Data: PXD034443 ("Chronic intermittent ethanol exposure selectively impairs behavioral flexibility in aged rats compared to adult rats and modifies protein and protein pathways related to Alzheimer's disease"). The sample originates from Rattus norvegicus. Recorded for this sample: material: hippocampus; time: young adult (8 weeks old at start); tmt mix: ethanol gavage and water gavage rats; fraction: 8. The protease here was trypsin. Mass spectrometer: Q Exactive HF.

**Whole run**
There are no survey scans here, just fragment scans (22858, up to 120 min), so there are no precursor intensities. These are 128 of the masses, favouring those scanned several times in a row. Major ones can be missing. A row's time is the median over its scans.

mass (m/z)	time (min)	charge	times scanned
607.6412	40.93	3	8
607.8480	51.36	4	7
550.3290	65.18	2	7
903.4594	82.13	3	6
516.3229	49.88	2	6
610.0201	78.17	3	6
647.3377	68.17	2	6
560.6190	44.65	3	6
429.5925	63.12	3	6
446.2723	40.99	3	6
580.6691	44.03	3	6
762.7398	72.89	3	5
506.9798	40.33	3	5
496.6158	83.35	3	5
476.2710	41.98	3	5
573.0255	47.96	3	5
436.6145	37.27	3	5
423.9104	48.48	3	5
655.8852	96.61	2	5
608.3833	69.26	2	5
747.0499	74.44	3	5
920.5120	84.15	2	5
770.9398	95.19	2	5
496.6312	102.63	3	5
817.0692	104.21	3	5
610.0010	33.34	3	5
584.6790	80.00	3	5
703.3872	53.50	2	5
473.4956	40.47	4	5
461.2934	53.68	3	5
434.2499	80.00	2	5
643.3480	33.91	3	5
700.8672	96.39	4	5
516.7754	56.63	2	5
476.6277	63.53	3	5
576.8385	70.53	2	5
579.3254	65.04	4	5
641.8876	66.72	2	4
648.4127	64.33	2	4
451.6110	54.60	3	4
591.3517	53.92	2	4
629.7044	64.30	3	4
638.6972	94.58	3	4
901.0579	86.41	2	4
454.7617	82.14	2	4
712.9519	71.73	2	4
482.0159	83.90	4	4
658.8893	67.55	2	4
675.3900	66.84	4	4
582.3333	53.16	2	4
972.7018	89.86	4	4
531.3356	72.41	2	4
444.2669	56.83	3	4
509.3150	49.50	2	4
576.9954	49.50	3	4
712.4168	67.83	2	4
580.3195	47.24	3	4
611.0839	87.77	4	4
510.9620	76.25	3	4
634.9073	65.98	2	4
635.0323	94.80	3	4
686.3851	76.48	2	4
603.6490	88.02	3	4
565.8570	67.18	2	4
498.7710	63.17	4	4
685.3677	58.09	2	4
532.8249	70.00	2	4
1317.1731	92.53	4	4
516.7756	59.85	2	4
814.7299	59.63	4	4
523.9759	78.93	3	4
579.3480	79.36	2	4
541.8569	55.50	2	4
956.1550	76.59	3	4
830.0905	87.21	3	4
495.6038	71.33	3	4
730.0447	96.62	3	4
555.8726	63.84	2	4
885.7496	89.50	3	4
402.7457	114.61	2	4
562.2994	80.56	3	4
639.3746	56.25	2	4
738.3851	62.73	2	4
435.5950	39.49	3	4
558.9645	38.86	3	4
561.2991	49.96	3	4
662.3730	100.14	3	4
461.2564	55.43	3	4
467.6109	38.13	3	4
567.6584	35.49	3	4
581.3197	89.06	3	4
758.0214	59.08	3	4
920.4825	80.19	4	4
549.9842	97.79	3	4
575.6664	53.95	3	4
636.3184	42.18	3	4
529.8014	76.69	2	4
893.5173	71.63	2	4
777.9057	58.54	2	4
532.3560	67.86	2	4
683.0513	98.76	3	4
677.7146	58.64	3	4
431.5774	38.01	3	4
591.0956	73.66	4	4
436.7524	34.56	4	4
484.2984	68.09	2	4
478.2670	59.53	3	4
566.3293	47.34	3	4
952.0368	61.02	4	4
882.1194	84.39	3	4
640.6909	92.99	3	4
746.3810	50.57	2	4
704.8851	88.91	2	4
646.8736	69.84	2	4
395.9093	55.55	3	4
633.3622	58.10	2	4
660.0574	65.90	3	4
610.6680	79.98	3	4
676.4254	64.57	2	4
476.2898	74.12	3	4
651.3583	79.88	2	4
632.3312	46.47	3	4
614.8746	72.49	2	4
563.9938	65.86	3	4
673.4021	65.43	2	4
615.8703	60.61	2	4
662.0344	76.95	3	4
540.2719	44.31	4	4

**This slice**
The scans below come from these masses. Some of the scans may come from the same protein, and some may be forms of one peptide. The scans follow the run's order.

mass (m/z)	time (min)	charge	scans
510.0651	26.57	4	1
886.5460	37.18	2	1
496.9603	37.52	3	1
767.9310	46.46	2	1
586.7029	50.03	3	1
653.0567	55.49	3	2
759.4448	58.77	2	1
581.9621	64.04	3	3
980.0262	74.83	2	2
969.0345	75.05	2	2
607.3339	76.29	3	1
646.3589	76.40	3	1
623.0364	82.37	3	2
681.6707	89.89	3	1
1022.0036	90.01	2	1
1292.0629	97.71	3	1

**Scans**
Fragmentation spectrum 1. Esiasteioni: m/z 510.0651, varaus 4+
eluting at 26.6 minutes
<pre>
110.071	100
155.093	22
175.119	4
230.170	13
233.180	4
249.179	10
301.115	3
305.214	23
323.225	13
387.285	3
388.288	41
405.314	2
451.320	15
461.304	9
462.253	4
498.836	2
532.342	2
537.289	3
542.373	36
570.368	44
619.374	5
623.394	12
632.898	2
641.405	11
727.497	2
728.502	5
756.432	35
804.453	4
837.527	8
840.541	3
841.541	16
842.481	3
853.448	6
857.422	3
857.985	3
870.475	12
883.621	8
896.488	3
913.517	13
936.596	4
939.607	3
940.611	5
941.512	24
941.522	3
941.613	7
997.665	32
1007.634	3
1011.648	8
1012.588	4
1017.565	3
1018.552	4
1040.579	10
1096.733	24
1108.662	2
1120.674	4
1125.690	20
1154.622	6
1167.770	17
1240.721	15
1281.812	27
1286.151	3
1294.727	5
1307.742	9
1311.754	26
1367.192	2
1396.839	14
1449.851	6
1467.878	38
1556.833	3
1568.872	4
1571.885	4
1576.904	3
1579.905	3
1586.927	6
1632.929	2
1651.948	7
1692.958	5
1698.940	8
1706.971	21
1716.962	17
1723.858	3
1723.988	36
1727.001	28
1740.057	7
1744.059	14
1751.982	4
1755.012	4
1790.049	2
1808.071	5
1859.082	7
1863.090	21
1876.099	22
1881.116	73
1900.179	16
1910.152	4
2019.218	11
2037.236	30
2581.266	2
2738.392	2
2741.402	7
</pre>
What each peak is: 451.320 [y1 +K(tmtpro)], 883.621 [y2 +K(tmtpro)], 997.665 [y3 +N], 1096.733 [y4 +V], 1167.770 [y5 +A], 1281.812 [y6 +N], 1396.839 [y7 +D], 1467.878 [y8 +A], 1900.179 [y9 +K(tmtpro)], 570.368 [b2 +HK(tmtpro)], 641.405 [b3 +A], 756.432 [b4 +D], 870.475 [b5 +N], 941.512 [b6 +A], 1040.579 [b7 +V], 1154.622 [b8 +N], 1586.927 [b9 +K(tmtpro)], 632.898 [y6-17^2+], 623.394 [b3-18], 853.448 [b5-17], 462.253 [b6-18^2+], 542.373 [a2], 842.481 [a5], 913.517 [a6], 1012.588 [a7], 2037.236 [precursor], 301.115 [internal ADN], 619.374 [internal K(tmtpro)AD], 110.071 [Imm-H], 305.214 [tag ion]
Peptide candidates: {"HK(tmtpro)ADNAVNK(tmtpro)K(tmtpro)": "99%"}
Protein: Phospholipid-transporting ATPase (Atp8a1, A6JDA0)

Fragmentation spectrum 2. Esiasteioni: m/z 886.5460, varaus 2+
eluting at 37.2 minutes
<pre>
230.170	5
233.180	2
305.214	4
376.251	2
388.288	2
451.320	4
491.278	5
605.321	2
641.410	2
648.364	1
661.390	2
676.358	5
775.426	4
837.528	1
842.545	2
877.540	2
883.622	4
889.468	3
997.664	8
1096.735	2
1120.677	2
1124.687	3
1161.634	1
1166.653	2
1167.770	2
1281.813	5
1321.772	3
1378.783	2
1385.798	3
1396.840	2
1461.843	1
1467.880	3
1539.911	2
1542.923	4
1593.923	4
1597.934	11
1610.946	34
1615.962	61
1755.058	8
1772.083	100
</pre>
Against scan 1, this peptide measures about 265.15 Da lighter. Recurring here: scan 1's y1, y2, y3, y4, y5, y6 and y7. Moved by the same mass: that scan's b3 to 376.251 (b1 here), b4 to 491.278 (b2 here), b5 to 605.321 (b3 here), b6 to 676.358 (b4 here), b7 to 775.426 (b5 here).
What each peak is: 451.320 [y1 +K(tmtpro)], 883.622 [y2 +K(tmtpro)], 997.664 [y3 +N], 1096.735 [y4 +V], 1167.770 [y5 +A], 1281.813 [y6 +N], 641.410 [y6^2+], 1396.840 [y7 +D], 376.251 [b1 +(tmtpro)-A], 491.278 [b2 +D], 605.321 [b3 +N], 676.358 [b4 +A], 775.426 [b5 +V], 889.468 [b6 +N], 1321.772 [b7 +K(tmtpro)], 661.390 [b7^2+], 648.364 [a4], 877.540 [precursor-18^2+], 1772.083 [precursor], 305.214 [tag ion]
Peptide candidates: {"(tmtpro)-ADNAVNK(tmtpro)K(tmtpro)": "99%"}
Protein: Phospholipid-transporting ATPase (Atp8a1, A6JDA0)

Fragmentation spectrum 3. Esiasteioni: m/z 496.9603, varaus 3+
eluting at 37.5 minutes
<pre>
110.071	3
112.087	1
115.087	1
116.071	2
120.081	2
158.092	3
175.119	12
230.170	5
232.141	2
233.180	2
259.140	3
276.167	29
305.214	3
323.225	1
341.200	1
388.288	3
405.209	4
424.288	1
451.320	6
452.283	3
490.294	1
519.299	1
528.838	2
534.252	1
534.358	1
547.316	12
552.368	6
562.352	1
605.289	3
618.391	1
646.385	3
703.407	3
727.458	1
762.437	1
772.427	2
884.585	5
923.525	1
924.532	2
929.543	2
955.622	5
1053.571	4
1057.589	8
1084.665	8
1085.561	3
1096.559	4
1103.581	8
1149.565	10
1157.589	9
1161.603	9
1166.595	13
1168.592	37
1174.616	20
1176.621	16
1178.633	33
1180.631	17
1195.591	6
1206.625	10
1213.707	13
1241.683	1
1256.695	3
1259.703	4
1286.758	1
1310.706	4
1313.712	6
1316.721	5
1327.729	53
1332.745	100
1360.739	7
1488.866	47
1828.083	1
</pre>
What each peak is: 175.119 [y1 +R], 276.167 [y2 +T], 405.209 [y3 +E], 534.252 [y4 +E], 605.289 [y5 +A], 519.299 [y6^2+ +K(tmtpro)], 452.283 [b1 +(tmtpro)-F], 884.585 [b2 +K(tmtpro)], 955.622 [b3 +A], 1084.665 [b4 +E], 1213.707 [b5 +E], 158.092 [y1-17], 259.140 [y2-17], 424.288 [a1], 1488.866 [precursor], 112.087 [Imm-R-17], 120.081 [Imm-F], 305.214 [tag ion]
Peptide candidates: {"(tmtpro)-FK(tmtpro)AEETR": "99%"}
Protein: RCG33529, isoform CRA_c (rCG_33529, A6HIL3)

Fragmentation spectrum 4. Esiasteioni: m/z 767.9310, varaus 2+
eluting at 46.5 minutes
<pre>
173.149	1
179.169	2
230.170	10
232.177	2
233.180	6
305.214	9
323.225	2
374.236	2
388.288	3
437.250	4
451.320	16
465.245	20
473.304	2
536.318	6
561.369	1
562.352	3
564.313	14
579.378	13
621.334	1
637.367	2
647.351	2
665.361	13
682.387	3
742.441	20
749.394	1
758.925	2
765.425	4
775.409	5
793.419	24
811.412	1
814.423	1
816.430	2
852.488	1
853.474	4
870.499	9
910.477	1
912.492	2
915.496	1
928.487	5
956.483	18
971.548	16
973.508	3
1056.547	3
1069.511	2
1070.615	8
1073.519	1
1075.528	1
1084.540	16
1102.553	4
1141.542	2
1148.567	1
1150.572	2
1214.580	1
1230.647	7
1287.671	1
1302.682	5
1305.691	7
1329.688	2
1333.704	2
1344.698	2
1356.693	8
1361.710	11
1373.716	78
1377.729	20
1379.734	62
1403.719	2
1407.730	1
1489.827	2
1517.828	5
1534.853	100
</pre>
What each peak is: 451.320 [y1 +K(tmtpro)], 579.378 [y2 +Q], 742.441 [y3 +Y], 870.499 [y4 +Q], 971.548 [y5 +T], 1070.615 [y6 +V], 465.245 [b1 +(tmtpro)-C(cam)], 564.313 [b2 +V], 665.361 [b3 +T], 793.419 [b4 +Q], 956.483 [b5 +Y], 1084.540 [b6 +Q], 561.369 [y2-18], 562.352 [y2-17], 852.488 [y4-18], 853.474 [y4-17], 647.351 [b3-18], 775.409 [b4-18], 437.250 [a1], 536.318 [a2], 637.367 [a3], 765.425 [a4], 928.487 [a5], 1056.547 [a6], 758.925 [precursor-18^2+], 1534.853 [precursor], 305.214 [tag ion]
Peptide candidates: {"(tmtpro)-C(cam)VTQYQK(tmtpro)": "99%"}
Protein: Major prion protein (Prnp, P13852)

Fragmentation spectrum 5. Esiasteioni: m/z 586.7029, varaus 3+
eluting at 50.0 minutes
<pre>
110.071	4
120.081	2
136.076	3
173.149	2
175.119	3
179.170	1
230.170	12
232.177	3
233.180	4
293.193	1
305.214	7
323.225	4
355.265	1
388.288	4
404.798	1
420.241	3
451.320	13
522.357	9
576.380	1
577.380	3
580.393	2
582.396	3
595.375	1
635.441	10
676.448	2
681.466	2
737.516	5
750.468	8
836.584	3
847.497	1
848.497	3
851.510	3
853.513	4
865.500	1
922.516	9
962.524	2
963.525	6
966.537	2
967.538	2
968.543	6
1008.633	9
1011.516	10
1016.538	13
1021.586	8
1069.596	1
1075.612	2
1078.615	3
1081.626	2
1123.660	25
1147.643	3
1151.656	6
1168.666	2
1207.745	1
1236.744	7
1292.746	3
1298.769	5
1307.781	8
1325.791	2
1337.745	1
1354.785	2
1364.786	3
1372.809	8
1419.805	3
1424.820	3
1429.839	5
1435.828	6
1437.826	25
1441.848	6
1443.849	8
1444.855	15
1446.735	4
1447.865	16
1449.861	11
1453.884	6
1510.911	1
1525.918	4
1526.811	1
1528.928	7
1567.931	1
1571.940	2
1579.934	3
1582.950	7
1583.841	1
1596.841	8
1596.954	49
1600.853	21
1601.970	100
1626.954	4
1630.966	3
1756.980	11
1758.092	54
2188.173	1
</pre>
What each peak is: 451.320 [y1 +K(tmtpro)], 522.357 [y2 +A], 635.441 [y3 +I], 750.468 [y4 +D], 865.500 [y5 +D], 922.516 [y6 +G], 1021.586 [y7 +V], 737.516 [b1 +(tmtpro)-K(tmtpro)], 836.584 [b2 +V], 1008.633 [b4 +GD], 1123.660 [b5 +D], 1236.744 [b6 +I], 1307.781 [b7 +A], 1758.092 [precursor], 305.214 [tag ion]
Peptide candidates: {"(tmtpro)-K(tmtpro)VGDDIAK(tmtpro)": "99%"}
Protein: Large ribosomal subunit protein uL11 (Rpl12, P23358)

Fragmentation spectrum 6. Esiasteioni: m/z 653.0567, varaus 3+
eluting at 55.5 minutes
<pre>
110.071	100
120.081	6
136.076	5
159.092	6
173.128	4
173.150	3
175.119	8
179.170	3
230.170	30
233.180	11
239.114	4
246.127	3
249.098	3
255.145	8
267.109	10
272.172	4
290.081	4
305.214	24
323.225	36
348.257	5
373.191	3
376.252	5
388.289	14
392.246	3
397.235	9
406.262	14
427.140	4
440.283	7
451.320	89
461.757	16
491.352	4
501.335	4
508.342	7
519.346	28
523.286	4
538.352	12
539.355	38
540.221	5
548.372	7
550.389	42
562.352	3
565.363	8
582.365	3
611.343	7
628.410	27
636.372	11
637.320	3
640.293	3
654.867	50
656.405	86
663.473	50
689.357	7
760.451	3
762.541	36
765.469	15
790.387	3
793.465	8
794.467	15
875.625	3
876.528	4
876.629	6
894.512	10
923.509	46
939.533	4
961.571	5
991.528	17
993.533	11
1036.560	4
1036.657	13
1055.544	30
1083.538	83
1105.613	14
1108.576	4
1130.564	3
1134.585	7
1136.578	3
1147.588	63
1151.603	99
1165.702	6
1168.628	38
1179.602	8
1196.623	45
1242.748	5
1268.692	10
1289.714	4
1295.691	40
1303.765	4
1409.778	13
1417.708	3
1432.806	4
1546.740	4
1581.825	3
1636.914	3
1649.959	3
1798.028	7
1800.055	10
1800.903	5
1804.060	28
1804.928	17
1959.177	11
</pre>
What each peak is: 451.320 [y1 +K(tmtpro)], 550.389 [y2 +V], 663.473 [y3 +L], 762.541 [y4 +V], 875.625 [y5 +I], 406.262 [b1 +(tmtpro)-T], 519.346 [b2 +L], 656.405 [b3 +H], 793.465 [b4 +H], 397.235 [b4^2+], 461.757 [b5^2+ +E], 501.335 [b2-18], 491.352 [a2], 628.410 [a3], 765.469 [a4], 373.191 [internal C(cam)IV], 427.140 [internal HEC(cam)], 540.221 [internal HEC(cam)I], 110.071 [Imm-H], 305.214 [tag ion]
Peptide candidates: {"(tmtpro)-TLHHEC(cam)IVLVK(tmtpro)": "99%"}
Protein: ADP-sugar pyrophosphatase (Nudt5, Q6AY63)

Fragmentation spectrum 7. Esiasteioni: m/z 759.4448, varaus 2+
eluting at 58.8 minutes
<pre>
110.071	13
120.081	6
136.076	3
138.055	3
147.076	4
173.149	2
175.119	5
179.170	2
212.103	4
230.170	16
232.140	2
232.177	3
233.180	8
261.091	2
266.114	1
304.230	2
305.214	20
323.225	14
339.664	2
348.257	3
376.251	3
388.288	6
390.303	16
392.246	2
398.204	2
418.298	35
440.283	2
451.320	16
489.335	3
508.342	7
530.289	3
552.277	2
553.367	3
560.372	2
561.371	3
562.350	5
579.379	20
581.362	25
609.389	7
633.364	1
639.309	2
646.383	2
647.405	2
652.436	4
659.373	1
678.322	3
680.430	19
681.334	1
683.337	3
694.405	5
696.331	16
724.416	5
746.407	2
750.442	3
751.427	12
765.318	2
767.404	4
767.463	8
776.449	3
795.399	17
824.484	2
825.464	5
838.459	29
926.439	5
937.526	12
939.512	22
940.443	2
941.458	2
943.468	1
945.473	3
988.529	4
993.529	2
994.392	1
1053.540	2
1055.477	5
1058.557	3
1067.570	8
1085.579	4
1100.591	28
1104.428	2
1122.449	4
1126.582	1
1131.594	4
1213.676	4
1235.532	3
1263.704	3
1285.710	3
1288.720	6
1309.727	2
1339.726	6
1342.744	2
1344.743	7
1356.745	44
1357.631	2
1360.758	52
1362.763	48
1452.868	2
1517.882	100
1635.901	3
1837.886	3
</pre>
What each peak is: 451.320 [y1 +K(tmtpro)], 579.379 [y2 +Q], 694.405 [y3 +D], 751.427 [y4 +G], 838.459 [y5 +S], 937.526 [y6 +V], 1100.591 [y7 +Y], 418.298 [b1 +(tmtpro)-I], 581.362 [b2 +Y], 680.430 [b3 +V], 767.463 [b4 +S], 824.484 [b5 +G], 939.512 [b6 +D], 1067.570 [b7 +Q], 561.371 [y2-18], 562.350 [y2-17], 390.303 [a1], 553.367 [a2], 652.436 [a3], 750.442 [precursor-18^2+], 1517.882 [precursor], 136.076 [Imm-Y], 305.214 [tag ion]
Peptide candidates: {"(tmtpro)-IYVSGDQK(tmtpro)": "99%"}
Protein: N-acylneuraminate cytidylyltransferase (Cmas, P69060)

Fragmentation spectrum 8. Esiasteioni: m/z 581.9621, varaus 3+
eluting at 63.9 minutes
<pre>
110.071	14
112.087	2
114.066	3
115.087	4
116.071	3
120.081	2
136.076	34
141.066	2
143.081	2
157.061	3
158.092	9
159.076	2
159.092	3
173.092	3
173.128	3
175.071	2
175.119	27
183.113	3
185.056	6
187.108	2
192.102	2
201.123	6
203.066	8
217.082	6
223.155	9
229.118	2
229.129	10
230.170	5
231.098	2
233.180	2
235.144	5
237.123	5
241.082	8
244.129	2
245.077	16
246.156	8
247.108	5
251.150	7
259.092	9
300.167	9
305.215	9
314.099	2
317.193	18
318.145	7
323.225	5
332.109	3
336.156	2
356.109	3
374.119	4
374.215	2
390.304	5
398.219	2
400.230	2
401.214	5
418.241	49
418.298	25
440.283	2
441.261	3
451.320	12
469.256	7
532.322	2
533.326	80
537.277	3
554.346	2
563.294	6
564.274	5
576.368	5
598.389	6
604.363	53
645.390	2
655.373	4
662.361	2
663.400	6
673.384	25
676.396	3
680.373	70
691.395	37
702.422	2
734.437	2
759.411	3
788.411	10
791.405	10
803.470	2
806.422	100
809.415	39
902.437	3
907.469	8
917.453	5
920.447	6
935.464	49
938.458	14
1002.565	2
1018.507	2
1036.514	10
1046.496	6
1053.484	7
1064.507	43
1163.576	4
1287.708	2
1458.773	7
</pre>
What each peak is: 175.119 [y1 +R], 246.156 [y2 +A], 317.193 [y3 +A], 418.241 [y4 +T], 680.373 [y6 +VY], 809.415 [y7 +E], 938.458 [y8 +E], 1053.484 [y9 +D], 418.298 [b1 +(tmtpro)-L], 533.326 [b2 +D], 604.363 [b3 +A], 691.395 [b4 +S], 806.422 [b5 +D], 935.464 [b6 +E], 1064.507 [b7 +E], 1163.576 [b8 +V], 158.092 [y1-17], 229.129 [y2-17], 300.167 [y3-17], 400.230 [y4-18], 401.214 [y4-17], 563.294 [y5-18], 564.274 [y5-17], 662.361 [y6-18], 791.405 [y7-18], 920.447 [y8-18], 673.384 [b4-18], 788.411 [b5-18], 917.453 [b6-18], 1046.496 [b7-18], 390.304 [a1], 576.368 [a3], 663.400 [a4], 907.469 [a6], 1036.514 [a7], 115.087 [internal AA-28], 141.066 [internal AS-18], 143.081 [internal AA], 159.076 [internal AS], 173.092 [internal TA], 175.071 [internal SD-28], 185.056 [internal SD-18], 201.123 [internal EV-28], 203.066 [internal SD], 217.082 [internal DE-28], 229.118 [internal EV], 231.098 [internal EE-28], 241.082 [internal EE-18], 244.129 [internal TAA], 245.077 [internal DE], 259.092 [internal EE], 314.099 [internal SDE-18], 318.145 [internal YTA-18], 332.109 [internal SDE], 336.156 [internal YTA], 356.109 [internal DEE-18], 374.119 [internal DEE], 112.087 [Imm-R-17], 136.076 [Imm-Y], 305.215 [tag ion]
Peptide candidates: {"(tmtpro)-LDASDEEVYTAAR": "99%"}
Protein: Mitochondrial potassium channel ATP-binding subunit (Abcb8, Q5RKI8)

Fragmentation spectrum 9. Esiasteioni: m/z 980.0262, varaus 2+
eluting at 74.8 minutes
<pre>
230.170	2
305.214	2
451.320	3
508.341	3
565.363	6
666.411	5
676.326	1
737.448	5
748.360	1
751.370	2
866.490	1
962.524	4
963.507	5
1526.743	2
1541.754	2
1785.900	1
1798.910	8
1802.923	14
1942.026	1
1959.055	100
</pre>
What each peak is: 451.320 [y1 +K(tmtpro)], 508.341 [y2 +G], 565.363 [y3 +G], 666.411 [y4 +T], 737.448 [y5 +A], 1541.754 [y11], 1959.055 [precursor], 305.214 [tag ion]
Peptide candidates: {"(tmtpro)-INVYYNEATGGK(tmtpro), carrying a sodium ion in place of a proton (+21.982 Da) at an undetermined site": "40%"}
Protein: Tubulin beta-4B chain (Tubb4b, Q6P9T8), if the peptide is right

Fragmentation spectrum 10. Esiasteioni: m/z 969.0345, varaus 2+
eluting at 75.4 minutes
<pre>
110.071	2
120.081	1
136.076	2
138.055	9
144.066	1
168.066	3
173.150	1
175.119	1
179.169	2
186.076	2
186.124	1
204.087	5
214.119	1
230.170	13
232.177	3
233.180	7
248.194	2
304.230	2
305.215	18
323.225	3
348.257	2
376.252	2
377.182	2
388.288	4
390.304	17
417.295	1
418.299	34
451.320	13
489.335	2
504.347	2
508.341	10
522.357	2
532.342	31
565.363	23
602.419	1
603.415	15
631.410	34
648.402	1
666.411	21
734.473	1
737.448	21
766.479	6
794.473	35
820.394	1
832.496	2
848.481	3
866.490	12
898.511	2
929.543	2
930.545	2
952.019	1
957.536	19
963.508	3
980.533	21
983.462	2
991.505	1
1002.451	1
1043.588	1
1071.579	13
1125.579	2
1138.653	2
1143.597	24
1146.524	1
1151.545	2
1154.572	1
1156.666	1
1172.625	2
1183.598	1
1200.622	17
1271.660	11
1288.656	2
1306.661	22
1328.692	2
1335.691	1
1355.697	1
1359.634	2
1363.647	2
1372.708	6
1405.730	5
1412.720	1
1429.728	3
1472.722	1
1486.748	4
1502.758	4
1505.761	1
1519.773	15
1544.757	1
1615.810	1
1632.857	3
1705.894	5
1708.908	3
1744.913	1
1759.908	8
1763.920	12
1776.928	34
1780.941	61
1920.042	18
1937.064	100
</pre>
What each peak is: 451.320 [y1 +K(tmtpro)], 508.341 [y2 +G], 565.363 [y3 +G], 666.411 [y4 +T], 737.448 [y5 +A], 866.490 [y6 +E], 980.533 [y7 +N], 1143.597 [y8 +Y], 1306.661 [y9 +Y], 1405.730 [y10 +V], 1519.773 [y11 +N], 418.299 [b1 +(tmtpro)-I], 532.342 [b2 +N], 631.410 [b3 +V], 794.473 [b4 +Y], 957.536 [b5 +Y], 1071.579 [b6 +N], 1200.622 [b7 +E], 1271.660 [b8 +A], 1372.708 [b9 +T], 1429.728 [b10 +G], 1486.748 [b11 +G], 648.402 [y4-18], 848.481 [y6-18], 963.508 [y7-17], 1125.579 [y8-18], 1288.656 [y9-18], 1502.758 [y11-17], 1183.598 [b7-17], 390.304 [a1], 504.347 [a2], 603.415 [a3], 766.479 [a4], 929.543 [a5], 1043.588 [a6], 1172.625 [a7], 1937.064 [precursor], 186.124 [internal NV-28], 214.119 [internal NV], 377.182 [internal NVY], 136.076 [Imm-Y], 305.215 [tag ion], 930.545 [a5 13C]
Peptide candidates: {"(tmtpro)-INVYYNEATGGK(tmtpro)": "99%"}
Protein: Tubulin beta-4B chain (Tubb4b, Q6P9T8)

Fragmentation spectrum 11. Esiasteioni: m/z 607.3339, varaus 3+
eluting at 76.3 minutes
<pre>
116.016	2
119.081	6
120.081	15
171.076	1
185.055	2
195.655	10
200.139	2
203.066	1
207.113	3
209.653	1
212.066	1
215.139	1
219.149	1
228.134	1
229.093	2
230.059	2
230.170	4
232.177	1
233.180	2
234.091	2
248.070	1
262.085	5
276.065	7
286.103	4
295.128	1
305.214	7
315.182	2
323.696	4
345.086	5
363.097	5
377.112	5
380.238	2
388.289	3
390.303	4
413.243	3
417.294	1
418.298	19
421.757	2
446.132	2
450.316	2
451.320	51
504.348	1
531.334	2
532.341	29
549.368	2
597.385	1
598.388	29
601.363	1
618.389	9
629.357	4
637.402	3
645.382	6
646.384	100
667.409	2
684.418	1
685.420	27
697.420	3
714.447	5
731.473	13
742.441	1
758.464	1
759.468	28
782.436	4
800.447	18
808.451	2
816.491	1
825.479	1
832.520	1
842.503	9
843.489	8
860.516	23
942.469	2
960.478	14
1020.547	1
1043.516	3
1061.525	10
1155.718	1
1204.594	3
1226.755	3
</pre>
What each peak is: 451.320 [y1 +K(tmtpro)], 598.388 [y2 +F], 685.420 [y3 +S], 800.447 [y4 +D], 960.478 [y5 +C(cam)], 1061.525 [y6 +T], 418.298 [b1 +(tmtpro)-I], 532.341 [b2 +N], 646.384 [b3 +N], 759.468 [b4 +I], 860.516 [b5 +T], 1020.547 [b6 +C(cam)], 667.409 [y3-18], 782.436 [y4-18], 942.469 [y5-18], 1043.516 [y6-18], 629.357 [b3-17], 742.441 [b4-17], 842.503 [b5-18], 843.489 [b5-17], 1204.594 [b8-18], 390.303 [a1], 504.348 [a2], 618.389 [a3], 731.473 [a4], 832.520 [a5], 185.055 [internal DS-18], 200.139 [internal NI-28], 203.066 [internal DS], 215.139 [internal IT], 228.134 [internal NI], 229.093 [internal NN], 234.091 [internal TC(cam)-28], 248.070 [internal C(cam)D-28], 262.085 [internal TC(cam)], 276.065 [internal C(cam)D], 345.086 [internal C(cam)DS-18], 363.097 [internal C(cam)DS], 377.112 [internal TC(cam)D], 120.081 [Imm-F], 305.214 [tag ion]
Peptide candidates: {"(tmtpro)-INNITC(cam)DSFK(tmtpro)": "99%"}
Protein: Phytanoyl-CoA hydroxylase-interacting protein-like (Phyhipl, Q6AYN4)

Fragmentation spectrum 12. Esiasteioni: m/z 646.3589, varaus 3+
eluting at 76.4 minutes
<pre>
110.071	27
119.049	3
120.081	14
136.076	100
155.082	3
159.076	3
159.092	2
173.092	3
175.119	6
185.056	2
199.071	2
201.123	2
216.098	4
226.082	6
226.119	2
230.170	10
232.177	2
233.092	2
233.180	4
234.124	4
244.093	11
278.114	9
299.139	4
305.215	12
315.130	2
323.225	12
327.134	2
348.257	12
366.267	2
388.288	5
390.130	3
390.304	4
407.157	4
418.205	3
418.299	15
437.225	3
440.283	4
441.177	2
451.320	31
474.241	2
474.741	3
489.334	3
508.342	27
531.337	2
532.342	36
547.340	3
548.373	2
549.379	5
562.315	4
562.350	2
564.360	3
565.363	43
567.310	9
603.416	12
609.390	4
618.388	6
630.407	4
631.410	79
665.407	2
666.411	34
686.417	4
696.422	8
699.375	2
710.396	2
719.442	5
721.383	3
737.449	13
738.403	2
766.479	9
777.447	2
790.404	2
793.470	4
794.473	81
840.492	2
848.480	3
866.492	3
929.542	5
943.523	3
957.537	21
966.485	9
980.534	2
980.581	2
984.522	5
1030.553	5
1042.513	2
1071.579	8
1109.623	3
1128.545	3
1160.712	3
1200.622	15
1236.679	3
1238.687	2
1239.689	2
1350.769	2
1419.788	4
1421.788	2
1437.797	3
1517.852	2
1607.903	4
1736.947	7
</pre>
Same neutral mass as scan 10, in a different charge state. Recurring here: scan 10's b7, y1, y2, y3, y4, y5, y6 and y7.
What each peak is: 451.320 [y1 +K(tmtpro)], 508.342 [y2 +G], 565.363 [y3 +G], 666.411 [y4 +T], 737.449 [y5 +A], 866.492 [y6 +E], 980.534 [y7 +N], 418.299 [b1 +(tmtpro)-I], 532.342 [b2 +N], 631.410 [b3 +V], 794.473 [b4 +Y], 957.537 [b5 +Y], 1071.579 [b6 +N], 1200.622 [b7 +E], 719.442 [y5-18], 848.480 [y6-18], 777.447 [b4-17], 390.304 [a1], 603.416 [a3], 766.479 [a4], 929.542 [a5], 155.082 [internal AT-18], 159.076 [internal TG], 173.092 [internal AT], 216.098 [internal TGG], 226.082 [internal NE-18], 244.093 [internal NE], 278.114 [internal YN], 299.139 [internal YY-28], 315.130 [internal NEA], 327.134 [internal YY], 407.157 [internal YNE], 441.177 [internal YYN], 136.076 [Imm-Y], 305.215 [tag ion]
Peptide candidates: {"(tmtpro)-INVYYNEATGGK(tmtpro)": "99%"}
Protein: Tubulin beta-4B chain (Tubb4b, Q6P9T8)

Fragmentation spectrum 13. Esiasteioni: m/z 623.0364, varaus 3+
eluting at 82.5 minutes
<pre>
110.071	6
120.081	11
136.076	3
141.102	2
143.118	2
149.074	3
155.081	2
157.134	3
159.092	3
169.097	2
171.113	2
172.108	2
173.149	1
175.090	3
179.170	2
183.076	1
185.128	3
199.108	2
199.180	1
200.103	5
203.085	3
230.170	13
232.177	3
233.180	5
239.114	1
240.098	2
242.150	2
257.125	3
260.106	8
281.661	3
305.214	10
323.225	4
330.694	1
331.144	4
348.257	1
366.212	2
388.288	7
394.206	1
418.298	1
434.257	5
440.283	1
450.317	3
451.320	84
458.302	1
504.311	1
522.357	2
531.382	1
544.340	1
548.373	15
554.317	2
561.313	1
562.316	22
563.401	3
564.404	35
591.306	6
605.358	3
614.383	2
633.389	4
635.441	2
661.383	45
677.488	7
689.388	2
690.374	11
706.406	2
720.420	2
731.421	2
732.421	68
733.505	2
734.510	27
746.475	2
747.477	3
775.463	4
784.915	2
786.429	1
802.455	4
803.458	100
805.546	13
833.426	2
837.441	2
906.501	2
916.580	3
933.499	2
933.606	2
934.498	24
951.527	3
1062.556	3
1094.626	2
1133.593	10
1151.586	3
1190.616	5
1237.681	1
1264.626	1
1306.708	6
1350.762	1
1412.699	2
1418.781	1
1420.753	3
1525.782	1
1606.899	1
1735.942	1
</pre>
What each peak is: 451.320 [y1 +K(tmtpro)], 564.404 [y2 +L], 677.488 [y3 +L], 734.510 [y4 +G], 805.546 [y5 +A], 933.606 [y6 +Q], 434.257 [b1 +(tmtpro)-E], 562.316 [b2 +Q], 661.383 [b3 +V], 732.421 [b4 +A], 803.458 [b5 +A], 934.498 [b6 +M], 1062.556 [b7 +Q], 1133.593 [b8 +A], 1190.616 [b9 +G], 916.580 [y6-17], 786.429 [b5-17], 633.389 [a3], 775.463 [a5], 906.501 [a6], 143.118 [internal VA-28], 171.113 [internal VA], 172.108 [internal QA-28], 175.090 [internal AM-28], 200.103 [internal QA], 203.085 [internal AM], 242.150 [internal VAA], 257.125 [internal QAG], 260.106 [internal MQ], 331.144 [internal AMQ], 305.214 [tag ion]
Peptide candidates: {"(tmtpro)-EQVAAMQAGLLK(tmtpro)": "99%"}
Protein: E3 ubiquitin-protein ligase HECTD3 (Hectd3, F1LVZ9)

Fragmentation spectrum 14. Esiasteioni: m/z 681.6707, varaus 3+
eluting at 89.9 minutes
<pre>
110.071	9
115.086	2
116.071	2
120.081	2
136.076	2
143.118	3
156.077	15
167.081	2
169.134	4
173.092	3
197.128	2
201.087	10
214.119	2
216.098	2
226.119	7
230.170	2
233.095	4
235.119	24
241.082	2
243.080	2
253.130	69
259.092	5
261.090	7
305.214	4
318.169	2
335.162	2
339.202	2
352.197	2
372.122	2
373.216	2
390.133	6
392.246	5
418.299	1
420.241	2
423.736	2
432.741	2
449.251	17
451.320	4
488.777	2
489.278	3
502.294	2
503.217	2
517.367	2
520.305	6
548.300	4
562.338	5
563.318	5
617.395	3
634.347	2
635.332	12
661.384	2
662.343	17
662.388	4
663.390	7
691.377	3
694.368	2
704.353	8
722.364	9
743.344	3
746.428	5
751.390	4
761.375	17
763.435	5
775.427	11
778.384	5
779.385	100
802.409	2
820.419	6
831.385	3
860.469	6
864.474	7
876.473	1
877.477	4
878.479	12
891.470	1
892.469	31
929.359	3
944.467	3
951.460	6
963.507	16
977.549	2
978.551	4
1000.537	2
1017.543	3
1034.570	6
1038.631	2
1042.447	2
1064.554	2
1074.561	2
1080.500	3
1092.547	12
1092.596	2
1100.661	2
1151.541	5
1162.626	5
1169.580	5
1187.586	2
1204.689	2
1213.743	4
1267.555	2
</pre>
What each peak is: 156.077 [y1 +H], 253.130 [y2 +P], 352.197 [y3 +V], 449.251 [y4 +P], 562.338 [y5 +L], 691.377 [y6 +E], 820.419 [y7 +E], 951.460 [y8 +M], 1080.500 [y9 +E], 1151.541 [y10 +A], 392.246 [b1 +(tmtpro)-S], 520.305 [b2 +Q], 635.332 [b3 +D], 722.364 [b4 +S], 779.385 [b5 +G], 892.469 [b6 +I], 963.507 [b7 +A], 1092.547 [b8 +E], 235.119 [y2-18], 802.409 [y7-18], 502.294 [b2-18], 704.353 [b4-18], 761.375 [b5-18], 694.368 [a4], 751.390 [a5], 864.474 [a6], 1064.554 [a8], 169.134 [internal PV-28], 173.092 [internal AE-28], 197.128 [internal PV], 201.087 [internal AE], 233.095 [internal EM-28], 241.082 [internal EE-18], 243.080 [internal EM-18], 259.092 [internal EE], 261.090 [internal EM], 372.122 [internal EME-18], 390.133 [internal EME], 503.217 [internal MEEL], 110.071 [Imm-H], 305.214 [tag ion]
Peptide candidates: {"(tmtpro)-SQDSGIAEMEELPVPH": "99%"}
Protein: Phytanoyl-CoA hydroxylase-interacting protein-like (Phyhipl, Q6AYN4)

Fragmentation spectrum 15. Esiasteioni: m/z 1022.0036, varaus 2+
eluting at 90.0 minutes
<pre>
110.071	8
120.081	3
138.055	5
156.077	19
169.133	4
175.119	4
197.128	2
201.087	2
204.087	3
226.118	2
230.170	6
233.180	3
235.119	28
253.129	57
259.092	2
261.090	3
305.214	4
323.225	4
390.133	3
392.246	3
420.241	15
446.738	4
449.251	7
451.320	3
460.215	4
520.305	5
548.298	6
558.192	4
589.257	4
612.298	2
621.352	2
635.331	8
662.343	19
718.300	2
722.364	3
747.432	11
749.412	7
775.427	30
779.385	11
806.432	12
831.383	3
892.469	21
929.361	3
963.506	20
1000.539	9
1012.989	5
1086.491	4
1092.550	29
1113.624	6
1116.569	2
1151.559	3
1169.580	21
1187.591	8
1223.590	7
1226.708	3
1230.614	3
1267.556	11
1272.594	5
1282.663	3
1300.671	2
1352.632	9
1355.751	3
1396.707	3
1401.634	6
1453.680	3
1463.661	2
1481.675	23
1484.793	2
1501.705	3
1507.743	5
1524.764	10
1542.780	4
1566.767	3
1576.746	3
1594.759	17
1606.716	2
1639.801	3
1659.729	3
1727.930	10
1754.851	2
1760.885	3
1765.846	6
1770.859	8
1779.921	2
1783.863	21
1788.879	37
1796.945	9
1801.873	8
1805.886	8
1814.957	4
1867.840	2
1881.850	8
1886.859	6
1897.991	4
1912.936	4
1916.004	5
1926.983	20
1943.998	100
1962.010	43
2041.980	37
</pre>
Same neutral mass as scan 14, at another charge and at about the same time. Recurring here: that scan's b4, b5, b6, b7, b8, y1, y2 and y4.
What each peak is: 156.077 [y1 +H], 253.129 [y2 +P], 449.251 [y4 +PV], 392.246 [b1 +(tmtpro)-S], 520.305 [b2 +Q], 635.331 [b3 +D], 722.364 [b4 +S], 779.385 [b5 +G], 892.469 [b6 +I], 963.506 [b7 +A], 1092.550 [b8 +E], 1223.590 [b9 +M], 1352.632 [b10 +E], 1481.675 [b11 +E], 1594.759 [b12 +L], 235.119 [y2-18], 1463.661 [b11-18], 1576.746 [b12-18], 1453.680 [a11], 1566.767 [a12], 390.133 [internal EME], 110.071 [Imm-H], 305.214 [tag ion]
Peptide candidates: {"(tmtpro)-SQDSGIAEMEELPVPH": "99%"}
Protein: Phytanoyl-CoA hydroxylase-interacting protein-like (Phyhipl, Q6AYN4)

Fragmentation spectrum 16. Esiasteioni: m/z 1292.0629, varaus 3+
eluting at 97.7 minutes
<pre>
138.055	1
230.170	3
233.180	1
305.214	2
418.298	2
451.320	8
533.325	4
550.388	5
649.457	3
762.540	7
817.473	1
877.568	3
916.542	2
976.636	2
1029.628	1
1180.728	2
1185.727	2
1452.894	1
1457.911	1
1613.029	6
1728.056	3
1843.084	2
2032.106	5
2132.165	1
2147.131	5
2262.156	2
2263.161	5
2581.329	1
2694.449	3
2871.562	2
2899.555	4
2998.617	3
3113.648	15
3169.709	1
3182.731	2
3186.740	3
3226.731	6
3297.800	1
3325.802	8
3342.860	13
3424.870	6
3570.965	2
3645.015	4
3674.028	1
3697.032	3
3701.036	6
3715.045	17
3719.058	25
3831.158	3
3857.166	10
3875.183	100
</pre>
What each peak is: 451.320 [y1 +K(tmtpro)], 550.388 [y2 +V], 649.457 [y3 +V], 762.540 [y4 +L], 877.568 [y5 +D], 976.636 [y6 +V], 1180.728 [y8 +GF], 1613.029 [y9 +K(tmtpro)], 1728.056 [y10 +D], 1843.084 [y11 +D], 2132.165 [y14 +SSD], 418.298 [b1 +(tmtpro)-I], 533.325 [b2 +D], 817.473 [b5 +GNL], 916.542 [b6 +V], 1029.628 [b7 +I], 1185.727 [b8 +R], 2032.106 [b16], 2147.131 [b17 +D], 2262.156 [b18 +D], 2694.449 [b19 +K(tmtpro)], 305.214 [tag ion], 2263.161 [b18 13C]
Peptide candidates: {"(tmtpro)-IDGNLVIRPYTPVSSDDDK(tmtpro)GFVDLVVK(tmtpro)": "99%"}
Protein: NADH-cytochrome b5 reductase 3 (Cyb5r3, P20070)

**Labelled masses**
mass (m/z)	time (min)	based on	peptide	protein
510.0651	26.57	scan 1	HK(tmtpro)ADNAVNK(tmtpro)K(tmtpro)	Atp8a1
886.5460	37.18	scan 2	(tmtpro)-ADNAVNK(tmtpro)K(tmtpro)	Atp8a1
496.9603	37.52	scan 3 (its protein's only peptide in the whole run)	(tmtpro)-FK(tmtpro)AEETR	RCG33529, isoform CRA_c (A6HIL3) (rests on one peptide)
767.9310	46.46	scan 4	(tmtpro)-C(cam)VTQYQK(tmtpro)	Prnp
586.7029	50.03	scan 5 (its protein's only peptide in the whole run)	(tmtpro)-K(tmtpro)VGDDIAK(tmtpro)	Rpl12 (rests on one peptide)
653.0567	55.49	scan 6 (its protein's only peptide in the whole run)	(tmtpro)-TLHHEC(cam)IVLVK(tmtpro)	Nudt5 (rests on one peptide)
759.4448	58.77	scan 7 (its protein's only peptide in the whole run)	(tmtpro)-IYVSGDQK(tmtpro)	Cmas (rests on one peptide)
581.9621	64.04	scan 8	(tmtpro)-LDASDEEVYTAAR	Abcb8
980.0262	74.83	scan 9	(tmtpro)-INVYYNEATGGK(tmtpro) plus a sodium ion in place of a proton (+21.982 Da), site not determined (only a guess)	Tubb4b, if the peptide is right
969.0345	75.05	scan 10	(tmtpro)-INVYYNEATGGK(tmtpro)	Tubb4b
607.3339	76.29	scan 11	(tmtpro)-INNITC(cam)DSFK(tmtpro)	Phyhipl
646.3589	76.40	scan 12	(tmtpro)-INVYYNEATGGK(tmtpro)	Tubb4b
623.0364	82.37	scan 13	(tmtpro)-EQVAAMQAGLLK(tmtpro)	Hectd3
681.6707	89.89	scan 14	(tmtpro)-SQDSGIAEMEELPVPH	Phyhipl
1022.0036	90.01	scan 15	(tmtpro)-SQDSGIAEMEELPVPH	Phyhipl
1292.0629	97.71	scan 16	(tmtpro)-IDGNLVIRPYTPVSSDDDK(tmtpro)GFVDLVVK(tmtpro)	Cyb5r3

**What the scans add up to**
- Scans 1 and 2: 2 peptides of Phospholipid-transporting ATPase (Atp8a1, A6JDA0). These scans cover residues 124-133 of its 1088 residues.
- Scans 11, 14 and 15: 2 peptides of Phytanoyl-CoA hydroxylase-interacting protein-like (Phyhipl, Q6AYN4). These scans cover residues 38-53 and 57-66 of its 375 residues.